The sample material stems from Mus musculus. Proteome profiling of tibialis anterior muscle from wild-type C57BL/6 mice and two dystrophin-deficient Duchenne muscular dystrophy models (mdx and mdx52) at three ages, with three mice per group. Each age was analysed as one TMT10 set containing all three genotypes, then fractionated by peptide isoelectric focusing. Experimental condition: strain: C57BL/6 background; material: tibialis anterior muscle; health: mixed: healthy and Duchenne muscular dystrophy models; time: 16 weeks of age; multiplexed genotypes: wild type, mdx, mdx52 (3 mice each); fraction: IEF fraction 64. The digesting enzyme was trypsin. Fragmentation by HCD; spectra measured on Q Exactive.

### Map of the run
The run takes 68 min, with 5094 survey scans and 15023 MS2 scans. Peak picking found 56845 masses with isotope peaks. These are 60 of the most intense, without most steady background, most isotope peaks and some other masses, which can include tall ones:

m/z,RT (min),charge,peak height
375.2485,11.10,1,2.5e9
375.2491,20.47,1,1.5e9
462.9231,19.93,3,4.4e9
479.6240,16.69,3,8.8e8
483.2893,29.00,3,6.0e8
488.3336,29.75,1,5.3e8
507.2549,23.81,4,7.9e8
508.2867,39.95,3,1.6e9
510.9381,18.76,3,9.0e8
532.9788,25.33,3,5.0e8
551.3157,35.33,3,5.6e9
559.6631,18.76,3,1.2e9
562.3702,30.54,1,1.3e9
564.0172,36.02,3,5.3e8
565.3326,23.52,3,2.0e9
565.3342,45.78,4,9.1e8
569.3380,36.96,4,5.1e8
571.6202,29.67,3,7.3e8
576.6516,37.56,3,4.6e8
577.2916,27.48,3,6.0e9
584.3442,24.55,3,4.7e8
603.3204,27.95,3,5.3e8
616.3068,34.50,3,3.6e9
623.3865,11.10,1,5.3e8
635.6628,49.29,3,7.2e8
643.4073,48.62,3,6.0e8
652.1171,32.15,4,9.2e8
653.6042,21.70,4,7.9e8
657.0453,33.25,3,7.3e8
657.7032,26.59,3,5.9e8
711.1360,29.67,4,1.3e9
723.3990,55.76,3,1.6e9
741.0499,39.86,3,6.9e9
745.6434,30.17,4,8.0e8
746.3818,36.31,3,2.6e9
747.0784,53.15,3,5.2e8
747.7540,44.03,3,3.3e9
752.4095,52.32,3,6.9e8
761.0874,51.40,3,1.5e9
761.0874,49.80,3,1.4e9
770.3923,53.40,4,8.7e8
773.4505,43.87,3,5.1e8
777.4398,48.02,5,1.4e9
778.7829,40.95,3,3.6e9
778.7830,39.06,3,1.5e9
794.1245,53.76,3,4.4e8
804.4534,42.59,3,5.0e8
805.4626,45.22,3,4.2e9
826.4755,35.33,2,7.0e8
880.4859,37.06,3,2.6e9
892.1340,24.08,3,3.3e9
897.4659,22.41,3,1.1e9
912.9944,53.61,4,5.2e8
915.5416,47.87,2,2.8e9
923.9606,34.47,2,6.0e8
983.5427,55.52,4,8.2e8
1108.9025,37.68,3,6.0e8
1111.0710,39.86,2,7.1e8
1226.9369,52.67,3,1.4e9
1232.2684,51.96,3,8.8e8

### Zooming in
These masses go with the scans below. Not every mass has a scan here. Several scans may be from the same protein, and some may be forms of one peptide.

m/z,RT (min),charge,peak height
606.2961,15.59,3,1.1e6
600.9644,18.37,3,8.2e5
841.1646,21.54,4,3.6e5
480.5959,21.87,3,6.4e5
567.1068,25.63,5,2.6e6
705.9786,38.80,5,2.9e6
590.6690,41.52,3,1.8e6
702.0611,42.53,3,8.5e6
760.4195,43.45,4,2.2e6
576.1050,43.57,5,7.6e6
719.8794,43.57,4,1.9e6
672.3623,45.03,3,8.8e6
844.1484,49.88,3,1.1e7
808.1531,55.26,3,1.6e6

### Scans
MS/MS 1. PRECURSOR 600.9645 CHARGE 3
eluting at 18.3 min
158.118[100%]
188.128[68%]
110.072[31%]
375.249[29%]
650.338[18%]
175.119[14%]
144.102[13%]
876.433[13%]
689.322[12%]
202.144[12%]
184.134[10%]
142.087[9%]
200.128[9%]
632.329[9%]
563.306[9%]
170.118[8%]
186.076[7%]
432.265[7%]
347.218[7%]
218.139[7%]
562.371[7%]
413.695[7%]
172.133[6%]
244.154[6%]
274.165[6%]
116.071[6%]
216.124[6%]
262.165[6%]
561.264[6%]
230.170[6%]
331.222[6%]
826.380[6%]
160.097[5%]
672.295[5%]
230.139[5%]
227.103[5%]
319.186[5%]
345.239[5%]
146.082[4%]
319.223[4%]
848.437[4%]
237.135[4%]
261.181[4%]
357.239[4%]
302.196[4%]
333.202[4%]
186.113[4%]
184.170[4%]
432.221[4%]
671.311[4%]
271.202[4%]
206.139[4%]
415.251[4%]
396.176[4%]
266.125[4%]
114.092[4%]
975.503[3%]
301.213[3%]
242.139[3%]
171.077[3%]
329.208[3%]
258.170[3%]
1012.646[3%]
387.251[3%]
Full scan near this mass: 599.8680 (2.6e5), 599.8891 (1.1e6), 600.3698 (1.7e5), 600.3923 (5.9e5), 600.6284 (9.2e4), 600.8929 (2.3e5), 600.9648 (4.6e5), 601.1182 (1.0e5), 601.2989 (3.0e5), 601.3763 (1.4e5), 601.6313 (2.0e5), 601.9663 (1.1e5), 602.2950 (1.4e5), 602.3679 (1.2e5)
Putative IDs:
#1 (+229.16)-TTMSPEVHQEQER (99%)
Protein: Alpha-mannosidase 2x (Man2a2, Q8BRK9)
Fragment assignments: 110.072 Imm-H | 175.119 y1 | 230.170 intact tag | 331.222 b1 | 413.695 y6 2+ | 432.221 y3 | 432.265 b2 | 561.264 y4 | 563.306 b3 | 632.329 b4-H2O | 650.338 b4 | 671.311 y5-H2O | 672.295 y5-NH3 | 689.322 y5 | 826.380 y6 | 848.437 a6 | 876.433 b6 | 975.503 b7

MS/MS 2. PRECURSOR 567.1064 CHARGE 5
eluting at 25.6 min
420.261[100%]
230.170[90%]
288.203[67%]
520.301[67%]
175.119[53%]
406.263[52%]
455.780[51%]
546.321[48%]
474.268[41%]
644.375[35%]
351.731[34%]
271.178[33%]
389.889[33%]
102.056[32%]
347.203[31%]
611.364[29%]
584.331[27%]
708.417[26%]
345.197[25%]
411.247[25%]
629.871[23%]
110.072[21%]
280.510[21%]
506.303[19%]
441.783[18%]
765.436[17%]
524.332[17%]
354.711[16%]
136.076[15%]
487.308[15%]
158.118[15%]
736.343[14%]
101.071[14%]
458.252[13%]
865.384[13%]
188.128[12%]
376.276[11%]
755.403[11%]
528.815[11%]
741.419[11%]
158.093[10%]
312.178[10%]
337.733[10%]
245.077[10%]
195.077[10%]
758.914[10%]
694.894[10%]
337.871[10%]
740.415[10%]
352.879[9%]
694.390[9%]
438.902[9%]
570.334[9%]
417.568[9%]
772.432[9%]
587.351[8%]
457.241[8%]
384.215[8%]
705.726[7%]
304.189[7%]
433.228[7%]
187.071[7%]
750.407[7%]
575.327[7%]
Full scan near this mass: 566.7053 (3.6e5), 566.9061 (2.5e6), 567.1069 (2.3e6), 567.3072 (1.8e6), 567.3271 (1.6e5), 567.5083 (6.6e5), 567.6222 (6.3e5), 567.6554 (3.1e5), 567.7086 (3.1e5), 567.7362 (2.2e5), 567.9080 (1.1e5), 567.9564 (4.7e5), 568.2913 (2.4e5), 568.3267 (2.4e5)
Putative IDs:
#1 (+229.16)-DK(+229.16)HAEQM(+15.99)EEK(+229.16)EQGLGELR picked at isotope +1 (99%)
Protein: Golgin subfamily A member 4 (Golga4, Q91VW5)
Fragment assignments: 101.071 Imm-Q | 102.056 Imm-E | 110.072 Imm-H | 158.093 y1-NH3 | 175.119 y1 | 187.071 int. GE | 230.170 intact tag | 271.178 y2-NH3 | 280.510 b3 3+ | 288.203 y2 | 304.189 b4 3+ | 345.197 b1 | 347.203 b5 3+ | 351.731 b2 2+ | 389.889 b6 3+ | 420.261 b3 2+ | 438.902 b7 3+ | 455.780 b4 2+ | 457.241 y4-NH3 | 474.268 y4 | 487.308 int. EK(+229.16) | 520.301 b5 2+ | 575.327 b6-H2O 2+ | 584.331 b6 2+ | 587.351 y5 | 629.871 y9 2+ | 644.375 y6 | 694.390 y10 2+ | 694.894 y10 2+ isotope | 755.403 y7-NH3 | 758.914 y11 2+ | 772.432 y7

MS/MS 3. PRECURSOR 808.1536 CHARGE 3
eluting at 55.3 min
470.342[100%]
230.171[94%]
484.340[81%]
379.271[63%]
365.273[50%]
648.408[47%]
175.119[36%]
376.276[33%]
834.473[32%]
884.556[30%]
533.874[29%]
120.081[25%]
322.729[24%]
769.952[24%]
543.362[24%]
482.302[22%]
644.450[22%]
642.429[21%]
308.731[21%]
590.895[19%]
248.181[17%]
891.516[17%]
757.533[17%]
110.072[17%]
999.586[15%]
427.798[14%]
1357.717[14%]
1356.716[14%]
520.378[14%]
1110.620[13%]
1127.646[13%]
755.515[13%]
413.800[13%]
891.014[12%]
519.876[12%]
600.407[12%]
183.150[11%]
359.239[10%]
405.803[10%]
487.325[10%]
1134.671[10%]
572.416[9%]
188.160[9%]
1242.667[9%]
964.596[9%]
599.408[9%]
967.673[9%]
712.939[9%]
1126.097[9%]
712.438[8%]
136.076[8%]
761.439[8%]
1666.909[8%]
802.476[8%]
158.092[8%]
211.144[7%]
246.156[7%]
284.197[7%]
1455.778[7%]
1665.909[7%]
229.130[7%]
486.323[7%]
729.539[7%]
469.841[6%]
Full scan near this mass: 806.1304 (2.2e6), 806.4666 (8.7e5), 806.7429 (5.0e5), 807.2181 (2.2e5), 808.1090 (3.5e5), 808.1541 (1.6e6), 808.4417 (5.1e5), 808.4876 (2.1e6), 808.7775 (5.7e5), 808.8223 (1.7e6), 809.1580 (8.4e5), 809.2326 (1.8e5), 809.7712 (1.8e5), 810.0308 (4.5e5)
Putative IDs:
#1 (+229.16)-GK(+229.16)LPIVNDQDELVAIIAR (99%)
Protein: Inosine-5'-monophosphate dehydrogenase 1 (Impdh1, P50096)
Fragment assignments: 158.092 y1-NH3 | 175.119 y1 | 183.150 int. LP-CO | 211.144 int. LP | 229.130 y2-NH3 | 230.171 intact tag | 246.156 y2 | 284.197 int. LVA | 322.729 b2 2+ | 359.239 y3 | 379.271 b3 2+ | 427.798 b4 2+ | 484.340 b5 2+ | 533.874 b6 2+ | 543.362 y5 | 590.895 b7 2+ | 642.429 y6 | 644.450 b2 | 648.408 b8 2+ | 712.438 b9 2+ | 712.939 b9 2+ isotope | 729.539 a3 | 755.515 y7 | 757.533 b3 | 761.439 b10-NH3 2+ | 769.952 b10 2+ | 802.476 prec-NH3 3+ | 834.473 b11 2+ | 884.556 y8 | 891.014 b12 2+ | 891.516 b12 2+ isotope | 967.673 b5 | 999.586 y9 | 1110.620 y10-NH3 | 1127.646 y10 | 1242.667 y11 | 1356.716 y12 | 1357.717 y12 isotope | 1455.778 y13 | 1665.909 y15 | 1666.909 y15 isotope

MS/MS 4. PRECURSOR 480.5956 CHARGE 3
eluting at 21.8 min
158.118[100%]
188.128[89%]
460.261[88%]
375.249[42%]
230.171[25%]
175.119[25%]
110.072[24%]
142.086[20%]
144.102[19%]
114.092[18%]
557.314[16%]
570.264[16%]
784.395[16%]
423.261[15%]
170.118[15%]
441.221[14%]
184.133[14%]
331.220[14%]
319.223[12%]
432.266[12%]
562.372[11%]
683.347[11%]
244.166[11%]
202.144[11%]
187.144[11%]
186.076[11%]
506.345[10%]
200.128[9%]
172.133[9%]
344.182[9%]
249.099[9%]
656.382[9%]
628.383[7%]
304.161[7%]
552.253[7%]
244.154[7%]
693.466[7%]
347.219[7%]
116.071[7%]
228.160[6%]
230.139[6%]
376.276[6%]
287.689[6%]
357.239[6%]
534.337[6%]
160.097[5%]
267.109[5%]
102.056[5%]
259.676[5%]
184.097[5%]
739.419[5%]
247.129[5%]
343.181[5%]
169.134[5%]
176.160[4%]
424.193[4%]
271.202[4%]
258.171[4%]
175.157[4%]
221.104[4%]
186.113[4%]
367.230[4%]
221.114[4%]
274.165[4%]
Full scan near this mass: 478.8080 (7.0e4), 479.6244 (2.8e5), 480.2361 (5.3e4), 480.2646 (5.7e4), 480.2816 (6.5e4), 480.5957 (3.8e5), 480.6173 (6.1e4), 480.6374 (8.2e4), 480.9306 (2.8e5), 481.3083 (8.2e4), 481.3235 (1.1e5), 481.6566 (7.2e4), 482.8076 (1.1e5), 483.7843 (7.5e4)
Putative IDs:
#1 (+229.16)-TEPVTLEHER (99%)
Protein: Lysophosphatidylserine lipase ABHD12 (Abhd12, Q99LR1)
Fragment assignments: 102.056 Imm-E | 110.072 Imm-H | 175.119 y1 | 221.114 y3 2+ | 230.171 intact tag | 304.161 y2 | 331.220 b1 | 344.182 int. TLE | 424.193 y3-NH3 | 432.266 a2 | 441.221 y3 | 460.261 b2 | 552.253 y4-H2O | 557.314 b3 | 570.264 y4 | 628.383 a4 | 656.382 b4 | 683.347 y5 | 739.419 b5-H2O | 784.395 y6

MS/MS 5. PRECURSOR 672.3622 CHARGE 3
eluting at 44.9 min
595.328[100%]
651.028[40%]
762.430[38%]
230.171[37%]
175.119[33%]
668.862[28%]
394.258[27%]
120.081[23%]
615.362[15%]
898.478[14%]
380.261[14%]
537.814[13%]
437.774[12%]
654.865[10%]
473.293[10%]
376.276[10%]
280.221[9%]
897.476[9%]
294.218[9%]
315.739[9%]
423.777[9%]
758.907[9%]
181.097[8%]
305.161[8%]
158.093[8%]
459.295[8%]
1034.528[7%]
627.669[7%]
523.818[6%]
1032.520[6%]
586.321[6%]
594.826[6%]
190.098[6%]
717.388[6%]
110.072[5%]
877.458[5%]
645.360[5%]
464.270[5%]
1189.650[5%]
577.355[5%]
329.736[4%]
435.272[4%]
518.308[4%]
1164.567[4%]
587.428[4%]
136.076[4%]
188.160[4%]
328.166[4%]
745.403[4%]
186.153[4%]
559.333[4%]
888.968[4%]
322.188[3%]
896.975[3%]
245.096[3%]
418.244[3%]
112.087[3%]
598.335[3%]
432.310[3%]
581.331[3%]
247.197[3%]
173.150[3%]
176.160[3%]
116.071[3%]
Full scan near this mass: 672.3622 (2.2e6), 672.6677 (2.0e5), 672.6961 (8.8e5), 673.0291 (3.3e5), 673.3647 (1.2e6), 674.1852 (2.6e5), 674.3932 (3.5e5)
Putative IDs:
#1 (+229.16)-K(+229.16)AESAEDFPM(+15.99)LFR (99%)
Protein: Acetyl-CoA carboxylase 2 (Acacb, E9Q4Z2)
Fragment assignments: 112.087 Imm-R-NH3 | 120.081 Imm-F | 158.093 y1-NH3 | 175.119 y1 | 230.171 intact tag | 245.096 int. PM(+15.99) | 294.218 b1 2+ | 305.161 y2-NH3 | 322.188 y2 | 329.736 b2 2+ | 394.258 b3 2+ | 418.244 y3-NH3 | 435.272 y3 | 437.774 b4 2+ | 473.293 b5 2+ | 518.308 y4-CH4SO | 537.814 b6 2+ | 586.321 b7-H2O 2+ | 587.428 b1 | 595.328 b7 2+ | 615.362 y5-CH4SO | 651.028 prec-CH4SO 3+ | 668.862 b8 2+ | 717.388 b9 2+ | 762.430 y6-CH4SO | 877.458 y7-CH4SO | 1164.567 y10-CH4SO | 1189.650 b7

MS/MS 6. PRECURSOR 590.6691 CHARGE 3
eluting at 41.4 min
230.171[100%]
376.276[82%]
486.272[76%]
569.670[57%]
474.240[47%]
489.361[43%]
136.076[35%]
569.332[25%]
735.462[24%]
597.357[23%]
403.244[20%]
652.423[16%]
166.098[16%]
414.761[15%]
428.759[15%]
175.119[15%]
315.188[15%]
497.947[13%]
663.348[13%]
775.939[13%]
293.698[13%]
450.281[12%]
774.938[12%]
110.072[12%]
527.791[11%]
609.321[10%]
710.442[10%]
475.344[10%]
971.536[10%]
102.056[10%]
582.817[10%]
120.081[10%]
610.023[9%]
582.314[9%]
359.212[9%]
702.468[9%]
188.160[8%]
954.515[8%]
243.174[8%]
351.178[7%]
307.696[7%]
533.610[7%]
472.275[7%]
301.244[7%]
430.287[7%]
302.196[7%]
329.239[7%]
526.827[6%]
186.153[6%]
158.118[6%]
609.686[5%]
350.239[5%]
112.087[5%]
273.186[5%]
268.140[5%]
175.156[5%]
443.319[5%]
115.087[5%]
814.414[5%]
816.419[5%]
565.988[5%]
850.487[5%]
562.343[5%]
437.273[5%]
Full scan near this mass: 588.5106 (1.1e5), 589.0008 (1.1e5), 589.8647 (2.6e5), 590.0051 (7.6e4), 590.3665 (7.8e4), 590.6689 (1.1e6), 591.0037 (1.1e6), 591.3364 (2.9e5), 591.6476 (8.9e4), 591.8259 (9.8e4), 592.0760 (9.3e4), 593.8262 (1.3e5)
Putative IDs:
#1 (+229.16)-VRELEDM(+15.99)YLK(+229.16) (99%)
Protein: Switch-associated protein 70 (Swap70, Q6A028)
Fragment assignments: 102.056 Imm-E | 112.087 Imm-R-NH3 | 136.076 Imm-Y | 230.171 intact tag | 243.174 b2 2+ | 301.244 a1 | 307.696 b3 2+ | 329.239 b1 | 376.276 y1 | 428.759 b5 2+ | 486.272 b6 2+ | 489.361 y2 | 569.332 prec-CH4SO 3+ | 597.357 b3-NH3 | 652.423 y3 | 710.442 b4-NH3 | 735.462 y4-CH4SO | 850.487 y5-CH4SO | 954.515 b6-NH3 | 971.536 b6

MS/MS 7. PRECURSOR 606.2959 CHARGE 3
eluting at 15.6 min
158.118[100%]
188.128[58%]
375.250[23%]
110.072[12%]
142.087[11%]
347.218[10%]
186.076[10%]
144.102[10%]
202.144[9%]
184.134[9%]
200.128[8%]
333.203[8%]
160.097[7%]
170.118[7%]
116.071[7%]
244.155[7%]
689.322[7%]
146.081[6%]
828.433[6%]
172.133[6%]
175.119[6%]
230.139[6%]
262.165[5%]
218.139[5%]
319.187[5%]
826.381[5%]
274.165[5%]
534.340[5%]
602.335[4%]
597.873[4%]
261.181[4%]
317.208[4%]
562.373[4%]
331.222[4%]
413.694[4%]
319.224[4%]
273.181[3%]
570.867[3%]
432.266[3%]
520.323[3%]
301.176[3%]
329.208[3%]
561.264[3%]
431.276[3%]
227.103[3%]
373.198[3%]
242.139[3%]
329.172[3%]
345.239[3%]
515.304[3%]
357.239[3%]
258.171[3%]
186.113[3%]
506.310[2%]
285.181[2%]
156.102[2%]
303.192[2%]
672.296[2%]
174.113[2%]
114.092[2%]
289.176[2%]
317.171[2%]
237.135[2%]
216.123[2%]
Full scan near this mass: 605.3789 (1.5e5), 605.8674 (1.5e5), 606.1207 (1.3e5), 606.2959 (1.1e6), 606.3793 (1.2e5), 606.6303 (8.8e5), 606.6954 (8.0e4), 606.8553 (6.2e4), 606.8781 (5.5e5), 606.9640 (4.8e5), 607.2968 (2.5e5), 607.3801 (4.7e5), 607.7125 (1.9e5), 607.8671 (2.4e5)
Compared with scan 1, this peptide measures about 15.99 Da heavier. The peaks in common include scan 1's b1, b2, y1, y4, y5, y6 and y6 2+.
Putative IDs:
#1 (+229.16)-TTM(+15.99)SPEVHQEQER (90%)
Protein: Alpha-mannosidase 2x (Man2a2, Q8BRK9)
Fragment assignments: 110.072 Imm-H | 175.119 y1 | 331.222 b1 | 413.694 y6 2+ | 432.266 b2 | 515.304 b3-CH4SO | 561.264 y4 | 602.335 b4-CH4SO | 672.296 y5-NH3 | 689.322 y5 | 826.381 y6 | 828.433 b6-CH4SO

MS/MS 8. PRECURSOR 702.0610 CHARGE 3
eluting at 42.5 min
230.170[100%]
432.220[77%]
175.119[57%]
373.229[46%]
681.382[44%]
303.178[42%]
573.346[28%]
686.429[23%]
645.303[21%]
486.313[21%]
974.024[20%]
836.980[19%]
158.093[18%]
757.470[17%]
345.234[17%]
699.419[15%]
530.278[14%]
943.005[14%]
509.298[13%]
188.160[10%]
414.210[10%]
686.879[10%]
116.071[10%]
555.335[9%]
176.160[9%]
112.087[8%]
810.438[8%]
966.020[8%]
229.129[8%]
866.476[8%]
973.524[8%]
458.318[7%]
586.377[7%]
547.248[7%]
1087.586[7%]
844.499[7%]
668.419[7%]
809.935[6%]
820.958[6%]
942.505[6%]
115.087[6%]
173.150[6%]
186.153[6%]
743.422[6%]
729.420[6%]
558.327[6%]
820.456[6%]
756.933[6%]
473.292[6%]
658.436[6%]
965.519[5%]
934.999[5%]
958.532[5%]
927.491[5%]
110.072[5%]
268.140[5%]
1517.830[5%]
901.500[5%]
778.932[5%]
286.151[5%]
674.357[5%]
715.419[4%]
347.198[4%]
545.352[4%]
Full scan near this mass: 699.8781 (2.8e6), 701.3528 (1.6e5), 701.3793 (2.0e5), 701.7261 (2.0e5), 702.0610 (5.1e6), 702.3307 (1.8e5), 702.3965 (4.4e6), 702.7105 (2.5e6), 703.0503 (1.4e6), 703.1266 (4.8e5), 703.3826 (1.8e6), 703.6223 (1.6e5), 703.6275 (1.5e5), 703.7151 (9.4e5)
Putative IDs:
#1 (+229.16)-E(+14.02)LSLASNELK(+229.16)DEGAR (90%)
Protein: Ribonuclease inhibitor (Rnh1, Q91VI7)
Fragment assignments: 112.087 Imm-R-NH3 | 158.093 y1-NH3 | 175.119 y1 | 229.129 y2-NH3 | 230.170 intact tag | 286.151 y3-NH3 | 303.178 y3 | 345.234 a1 | 373.229 b1 | 414.210 y4-H2O | 432.220 y4 | 458.318 a2 | 473.292 int. K(+229.16)D | 486.313 b2 | 509.298 y7 2+ | 545.352 a3 | 547.248 y5 | 555.335 b3-H2O | 573.346 b3 | 586.377 int. LK(+229.16)D | 658.436 a4 | 668.419 b4-H2O | 674.357 y10 2+ | 686.429 b4 | 715.419 int. ELK(+229.16)D | 757.470 b5 | 809.935 y13 2+ | 810.438 y13 2+ isotope | 836.980 b11 2+ | 844.499 b6 | 866.476 y14 2+ | 901.500 b12 2+ | 1087.586 b8

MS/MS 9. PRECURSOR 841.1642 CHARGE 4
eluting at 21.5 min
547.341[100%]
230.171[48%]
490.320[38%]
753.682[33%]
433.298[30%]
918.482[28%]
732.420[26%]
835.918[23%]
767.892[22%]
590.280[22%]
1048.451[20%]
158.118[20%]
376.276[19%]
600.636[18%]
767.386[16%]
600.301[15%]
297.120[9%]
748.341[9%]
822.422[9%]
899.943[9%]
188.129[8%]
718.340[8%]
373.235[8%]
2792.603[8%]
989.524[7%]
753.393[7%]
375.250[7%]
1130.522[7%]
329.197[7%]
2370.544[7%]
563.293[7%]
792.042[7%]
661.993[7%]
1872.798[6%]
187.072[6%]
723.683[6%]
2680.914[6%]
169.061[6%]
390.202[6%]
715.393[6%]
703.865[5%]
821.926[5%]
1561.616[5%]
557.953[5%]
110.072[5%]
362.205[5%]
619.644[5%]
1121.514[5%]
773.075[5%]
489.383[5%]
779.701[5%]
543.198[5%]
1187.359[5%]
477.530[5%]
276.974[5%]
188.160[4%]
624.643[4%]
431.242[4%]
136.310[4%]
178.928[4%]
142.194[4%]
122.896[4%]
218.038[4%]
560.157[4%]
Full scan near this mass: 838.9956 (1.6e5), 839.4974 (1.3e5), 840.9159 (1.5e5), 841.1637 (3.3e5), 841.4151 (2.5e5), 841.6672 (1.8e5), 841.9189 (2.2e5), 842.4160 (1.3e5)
Putative IDs:
#1 (+229.16)-C(+57.02)AEQGASDK(+229.16)QHQGQC(+57.02)DLAGEGQGGGK(+229.16) picked at isotope +1 (98%)
Protein: Elongation factor-like GTPase 1 (Efl1, Q8C0D5)
Fragment assignments: 110.072 Imm-H | 169.061 int. GE-H2O | 187.072 int. GE | 230.171 intact tag | 362.205 a1 | 376.276 y1 | 390.202 b1 | 433.298 y2 | 490.320 y3 | 547.341 y4 | 590.280 b3 | 600.301 b12 3+ | 600.636 b12 3+ isotope | 661.993 b14 3+ | 715.393 y6-NH3 | 718.340 b4 | 732.420 y6 | 753.682 b16 3+ | 767.386 b10 2+ | 767.892 b10 2+ isotope | 835.918 b11 2+ | 899.943 b12 2+ | 918.482 y8 | 989.524 y9 | 1048.451 b8 | 1121.514 b16-NH3 2+

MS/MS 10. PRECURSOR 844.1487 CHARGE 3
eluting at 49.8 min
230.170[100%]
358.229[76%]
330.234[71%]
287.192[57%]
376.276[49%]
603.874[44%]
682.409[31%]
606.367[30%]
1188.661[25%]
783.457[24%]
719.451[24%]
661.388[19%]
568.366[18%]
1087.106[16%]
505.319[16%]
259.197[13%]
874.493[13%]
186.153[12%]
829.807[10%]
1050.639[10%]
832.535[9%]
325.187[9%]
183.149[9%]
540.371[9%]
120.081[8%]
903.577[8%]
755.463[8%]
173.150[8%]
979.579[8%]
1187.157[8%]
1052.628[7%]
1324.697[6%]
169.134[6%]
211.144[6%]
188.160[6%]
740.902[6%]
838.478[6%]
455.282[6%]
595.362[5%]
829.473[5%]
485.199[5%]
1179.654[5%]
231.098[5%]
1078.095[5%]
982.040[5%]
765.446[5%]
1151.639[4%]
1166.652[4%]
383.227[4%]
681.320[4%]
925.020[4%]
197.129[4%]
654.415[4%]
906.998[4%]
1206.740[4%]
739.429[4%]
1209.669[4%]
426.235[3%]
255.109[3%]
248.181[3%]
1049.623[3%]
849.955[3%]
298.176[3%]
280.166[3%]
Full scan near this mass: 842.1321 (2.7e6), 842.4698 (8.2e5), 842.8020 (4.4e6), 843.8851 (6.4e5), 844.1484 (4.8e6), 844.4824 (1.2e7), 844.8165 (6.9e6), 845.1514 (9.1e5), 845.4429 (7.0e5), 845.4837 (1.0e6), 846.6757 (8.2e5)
Putative IDs:
#1 (+229.16)-GAPLNTPVTEDRFAILTEK(+229.16) (99%)
Protein: Electron transfer flavoprotein-ubiquinone oxidoreductase, mitochondrial (Etfdh, Q921G7)
Fragment assignments: 120.081 Imm-F | 169.134 int. PV-CO | 183.149 int. PL-CO | 197.129 int. PV | 211.144 int. PL | 230.170 intact tag | 231.098 int. TE | 259.197 a1 | 280.166 int. TPV-H2O | 287.192 b1 | 298.176 int. TPV | 325.187 int. PLN | 330.234 a2 | 358.229 b2 | 376.276 y1 | 426.235 int. PLNT | 455.282 b3 | 505.319 y2 | 540.371 a4 | 568.366 b4 | 595.362 y8-NH3 2+ | 603.874 y8 2+ | 606.367 y3 | 654.415 a5 | 661.388 y9 2+ | 682.409 b5 | 719.451 y4 | 740.902 b12 2+ | 755.463 a6 | 765.446 b6-H2O | 783.457 b6 | 832.535 y5 | 838.478 prec-NH3 3+ | 849.955 b14 2+ | 874.493 y13 2+ | 903.577 y6 | 925.020 y14 2+ | 979.579 b8 | 982.040 y15 2+ | 1050.639 y7 | 1087.106 y17 2+ | 1206.740 y8 | 1209.669 b10 | 1324.697 b11

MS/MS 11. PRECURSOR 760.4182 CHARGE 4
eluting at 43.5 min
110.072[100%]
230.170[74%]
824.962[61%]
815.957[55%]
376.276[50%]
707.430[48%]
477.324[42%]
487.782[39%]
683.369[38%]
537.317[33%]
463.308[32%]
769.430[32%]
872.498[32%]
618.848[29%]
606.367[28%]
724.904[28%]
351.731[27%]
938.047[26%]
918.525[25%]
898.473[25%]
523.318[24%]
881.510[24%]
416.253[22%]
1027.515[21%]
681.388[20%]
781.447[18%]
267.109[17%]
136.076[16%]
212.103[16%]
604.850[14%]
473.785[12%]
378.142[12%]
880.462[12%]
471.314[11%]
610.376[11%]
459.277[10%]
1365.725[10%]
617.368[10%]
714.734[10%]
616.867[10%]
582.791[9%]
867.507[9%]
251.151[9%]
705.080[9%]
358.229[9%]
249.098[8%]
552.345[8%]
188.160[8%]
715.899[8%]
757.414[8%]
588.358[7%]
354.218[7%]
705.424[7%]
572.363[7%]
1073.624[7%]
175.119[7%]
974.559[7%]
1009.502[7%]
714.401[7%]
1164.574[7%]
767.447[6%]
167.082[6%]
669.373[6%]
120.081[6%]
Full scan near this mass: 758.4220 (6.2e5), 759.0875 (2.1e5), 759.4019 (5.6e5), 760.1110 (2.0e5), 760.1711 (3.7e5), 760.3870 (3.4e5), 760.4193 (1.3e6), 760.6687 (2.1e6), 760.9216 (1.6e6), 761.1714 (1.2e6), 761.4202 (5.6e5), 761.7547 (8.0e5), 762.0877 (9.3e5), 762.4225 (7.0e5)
Putative IDs:
#1 (+229.16)-QTLSSK(+229.16)EESISILHEEYETK(+229.16) (99%)
Protein: Golgin subfamily A member 4 (Golga4, Q91VW5)
Fragment assignments: 110.072 Imm-H | 136.076 Imm-Y | 230.170 intact tag | 249.098 int. HE-H2O | 251.151 int. LH | 267.109 int. HE | 358.229 b1 | 376.276 y1 | 459.277 b2 | 477.324 y2 | 552.345 b6 2+ | 572.363 b3 | 582.791 y7 2+ | 588.358 y3-H2O | 606.367 y3 | 616.867 b7 2+ | 617.368 b7 2+ isotope | 681.388 b8 2+ | 714.401 b15 3+ | 714.734 b15 3+ isotope | 715.899 b9-H2O 2+ | 724.904 b9 2+ | 757.414 b16 3+ | 769.430 y4 | 781.447 b10 2+ | 815.957 b11-H2O 2+ | 824.962 b11 2+ | 872.498 b12-H2O 2+ | 880.462 y5-H2O | 881.510 b12 2+ | 898.473 y5 | 938.047 b13 2+ | 1009.502 y6-H2O | 1027.515 y6 | 1164.574 y7

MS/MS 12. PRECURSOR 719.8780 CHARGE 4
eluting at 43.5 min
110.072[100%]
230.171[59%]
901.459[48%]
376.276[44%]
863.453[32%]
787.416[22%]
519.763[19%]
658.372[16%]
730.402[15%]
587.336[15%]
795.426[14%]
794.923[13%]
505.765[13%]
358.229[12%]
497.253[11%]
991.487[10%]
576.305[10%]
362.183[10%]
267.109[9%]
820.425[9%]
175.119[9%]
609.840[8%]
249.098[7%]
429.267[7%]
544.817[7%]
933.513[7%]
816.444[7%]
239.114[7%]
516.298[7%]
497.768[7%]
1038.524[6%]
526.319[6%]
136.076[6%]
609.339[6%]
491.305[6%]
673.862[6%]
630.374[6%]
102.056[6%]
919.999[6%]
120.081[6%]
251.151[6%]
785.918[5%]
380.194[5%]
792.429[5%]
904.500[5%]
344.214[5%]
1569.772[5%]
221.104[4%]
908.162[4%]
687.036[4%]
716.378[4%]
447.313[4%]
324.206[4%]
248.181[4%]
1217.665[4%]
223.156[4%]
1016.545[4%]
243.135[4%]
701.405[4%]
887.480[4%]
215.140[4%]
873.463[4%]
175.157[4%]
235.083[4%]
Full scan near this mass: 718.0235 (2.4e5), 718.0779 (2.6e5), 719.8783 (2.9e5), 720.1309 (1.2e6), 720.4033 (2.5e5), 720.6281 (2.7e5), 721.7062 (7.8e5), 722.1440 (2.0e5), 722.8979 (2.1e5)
Putative IDs:
#1 (+229.16)-QASAAENHIHELEEALAGERDK(+229.16) (99%)
Protein: Lamin-B2 (Lmnb2, P21619)
Fragment assignments: 102.056 Imm-E | 110.072 Imm-H | 215.140 int. EL-CO | 223.156 int. HI-CO | 230.171 intact tag | 239.114 int. HE-CO | 243.135 int. EL | 249.098 int. HE-H2O | 251.151 int. HI | 267.109 int. HE | 324.206 y3 2+ | 358.229 b1 | 362.183 int. IHE-H2O | 376.276 y1 | 380.194 int. IHE | 429.267 b2 | 491.305 y2 | 516.298 b3 | 519.763 b8 2+ | 544.817 y8 2+ | 576.305 b9 2+ | 587.336 b4 | 609.339 y9 2+ | 609.840 y9 2+ isotope | 630.374 y3-NH3 | 658.372 b5 | 673.862 y10 2+ | 730.402 y11 2+ | 785.918 y12-H2O 2+ | 787.416 b6 | 794.923 y12 2+ | 795.426 y12 2+ isotope | 816.444 y5-NH3 | 863.453 y13 2+ | 873.463 a7 | 887.480 y6-NH3 | 901.459 b7 | 904.500 y6 | 919.999 y14 2+ | 1038.524 b8 | 1217.665 y9

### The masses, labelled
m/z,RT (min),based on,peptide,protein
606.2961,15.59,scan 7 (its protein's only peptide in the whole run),(+229.16)-TTM(+15.99)SPEVHQEQER,Man2a2 (rests on one peptide)
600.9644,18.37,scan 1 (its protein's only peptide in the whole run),(+229.16)-TTMSPEVHQEQER,Man2a2 (rests on one peptide)
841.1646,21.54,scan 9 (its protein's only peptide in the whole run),(+229.16)-C(+57.02)AEQGASDK(+229.16)QHQGQC(+57.02)DLAGEGQGGGK(+229.16) picked at isotope +1,Efl1 (rests on one peptide)
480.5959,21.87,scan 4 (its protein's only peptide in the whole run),(+229.16)-TEPVTLEHER,Abhd12 (rests on one peptide)
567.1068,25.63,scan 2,(+229.16)-DK(+229.16)HAEQM(+15.99)EEK(+229.16)EQGLGELR picked at isotope +1,Golga4
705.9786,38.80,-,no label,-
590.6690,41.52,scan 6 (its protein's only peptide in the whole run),(+229.16)-VRELEDM(+15.99)YLK(+229.16),Swap70 (rests on one peptide)
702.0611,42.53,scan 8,(+229.16)-E(+14.02)LSLASNELK(+229.16)DEGAR,Rnh1
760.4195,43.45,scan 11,(+229.16)-QTLSSK(+229.16)EESISILHEEYETK(+229.16),Golga4
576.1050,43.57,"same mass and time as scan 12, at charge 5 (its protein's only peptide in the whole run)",(+229.16)-QASAAENHIHELEEALAGERDK(+229.16),Lmnb2 (rests on one peptide)
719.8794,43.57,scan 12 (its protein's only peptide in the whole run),(+229.16)-QASAAENHIHELEEALAGERDK(+229.16),Lmnb2 (rests on one peptide)
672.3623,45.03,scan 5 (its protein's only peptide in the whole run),(+229.16)-K(+229.16)AESAEDFPM(+15.99)LFR,Acacb (rests on one peptide)
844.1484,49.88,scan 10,(+229.16)-GAPLNTPVTEDRFAILTEK(+229.16),Etfdh
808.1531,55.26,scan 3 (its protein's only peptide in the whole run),(+229.16)-GK(+229.16)LPIVNDQDELVAIIAR,Impdh1 (rests on one peptide)

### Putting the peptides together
- Scans 2 and 11: 2 peptides of Golgin subfamily A member 4 (Golga4, Q91VW5). These scans cover residues 945-964 and 1075-1092 of its 2238 residues.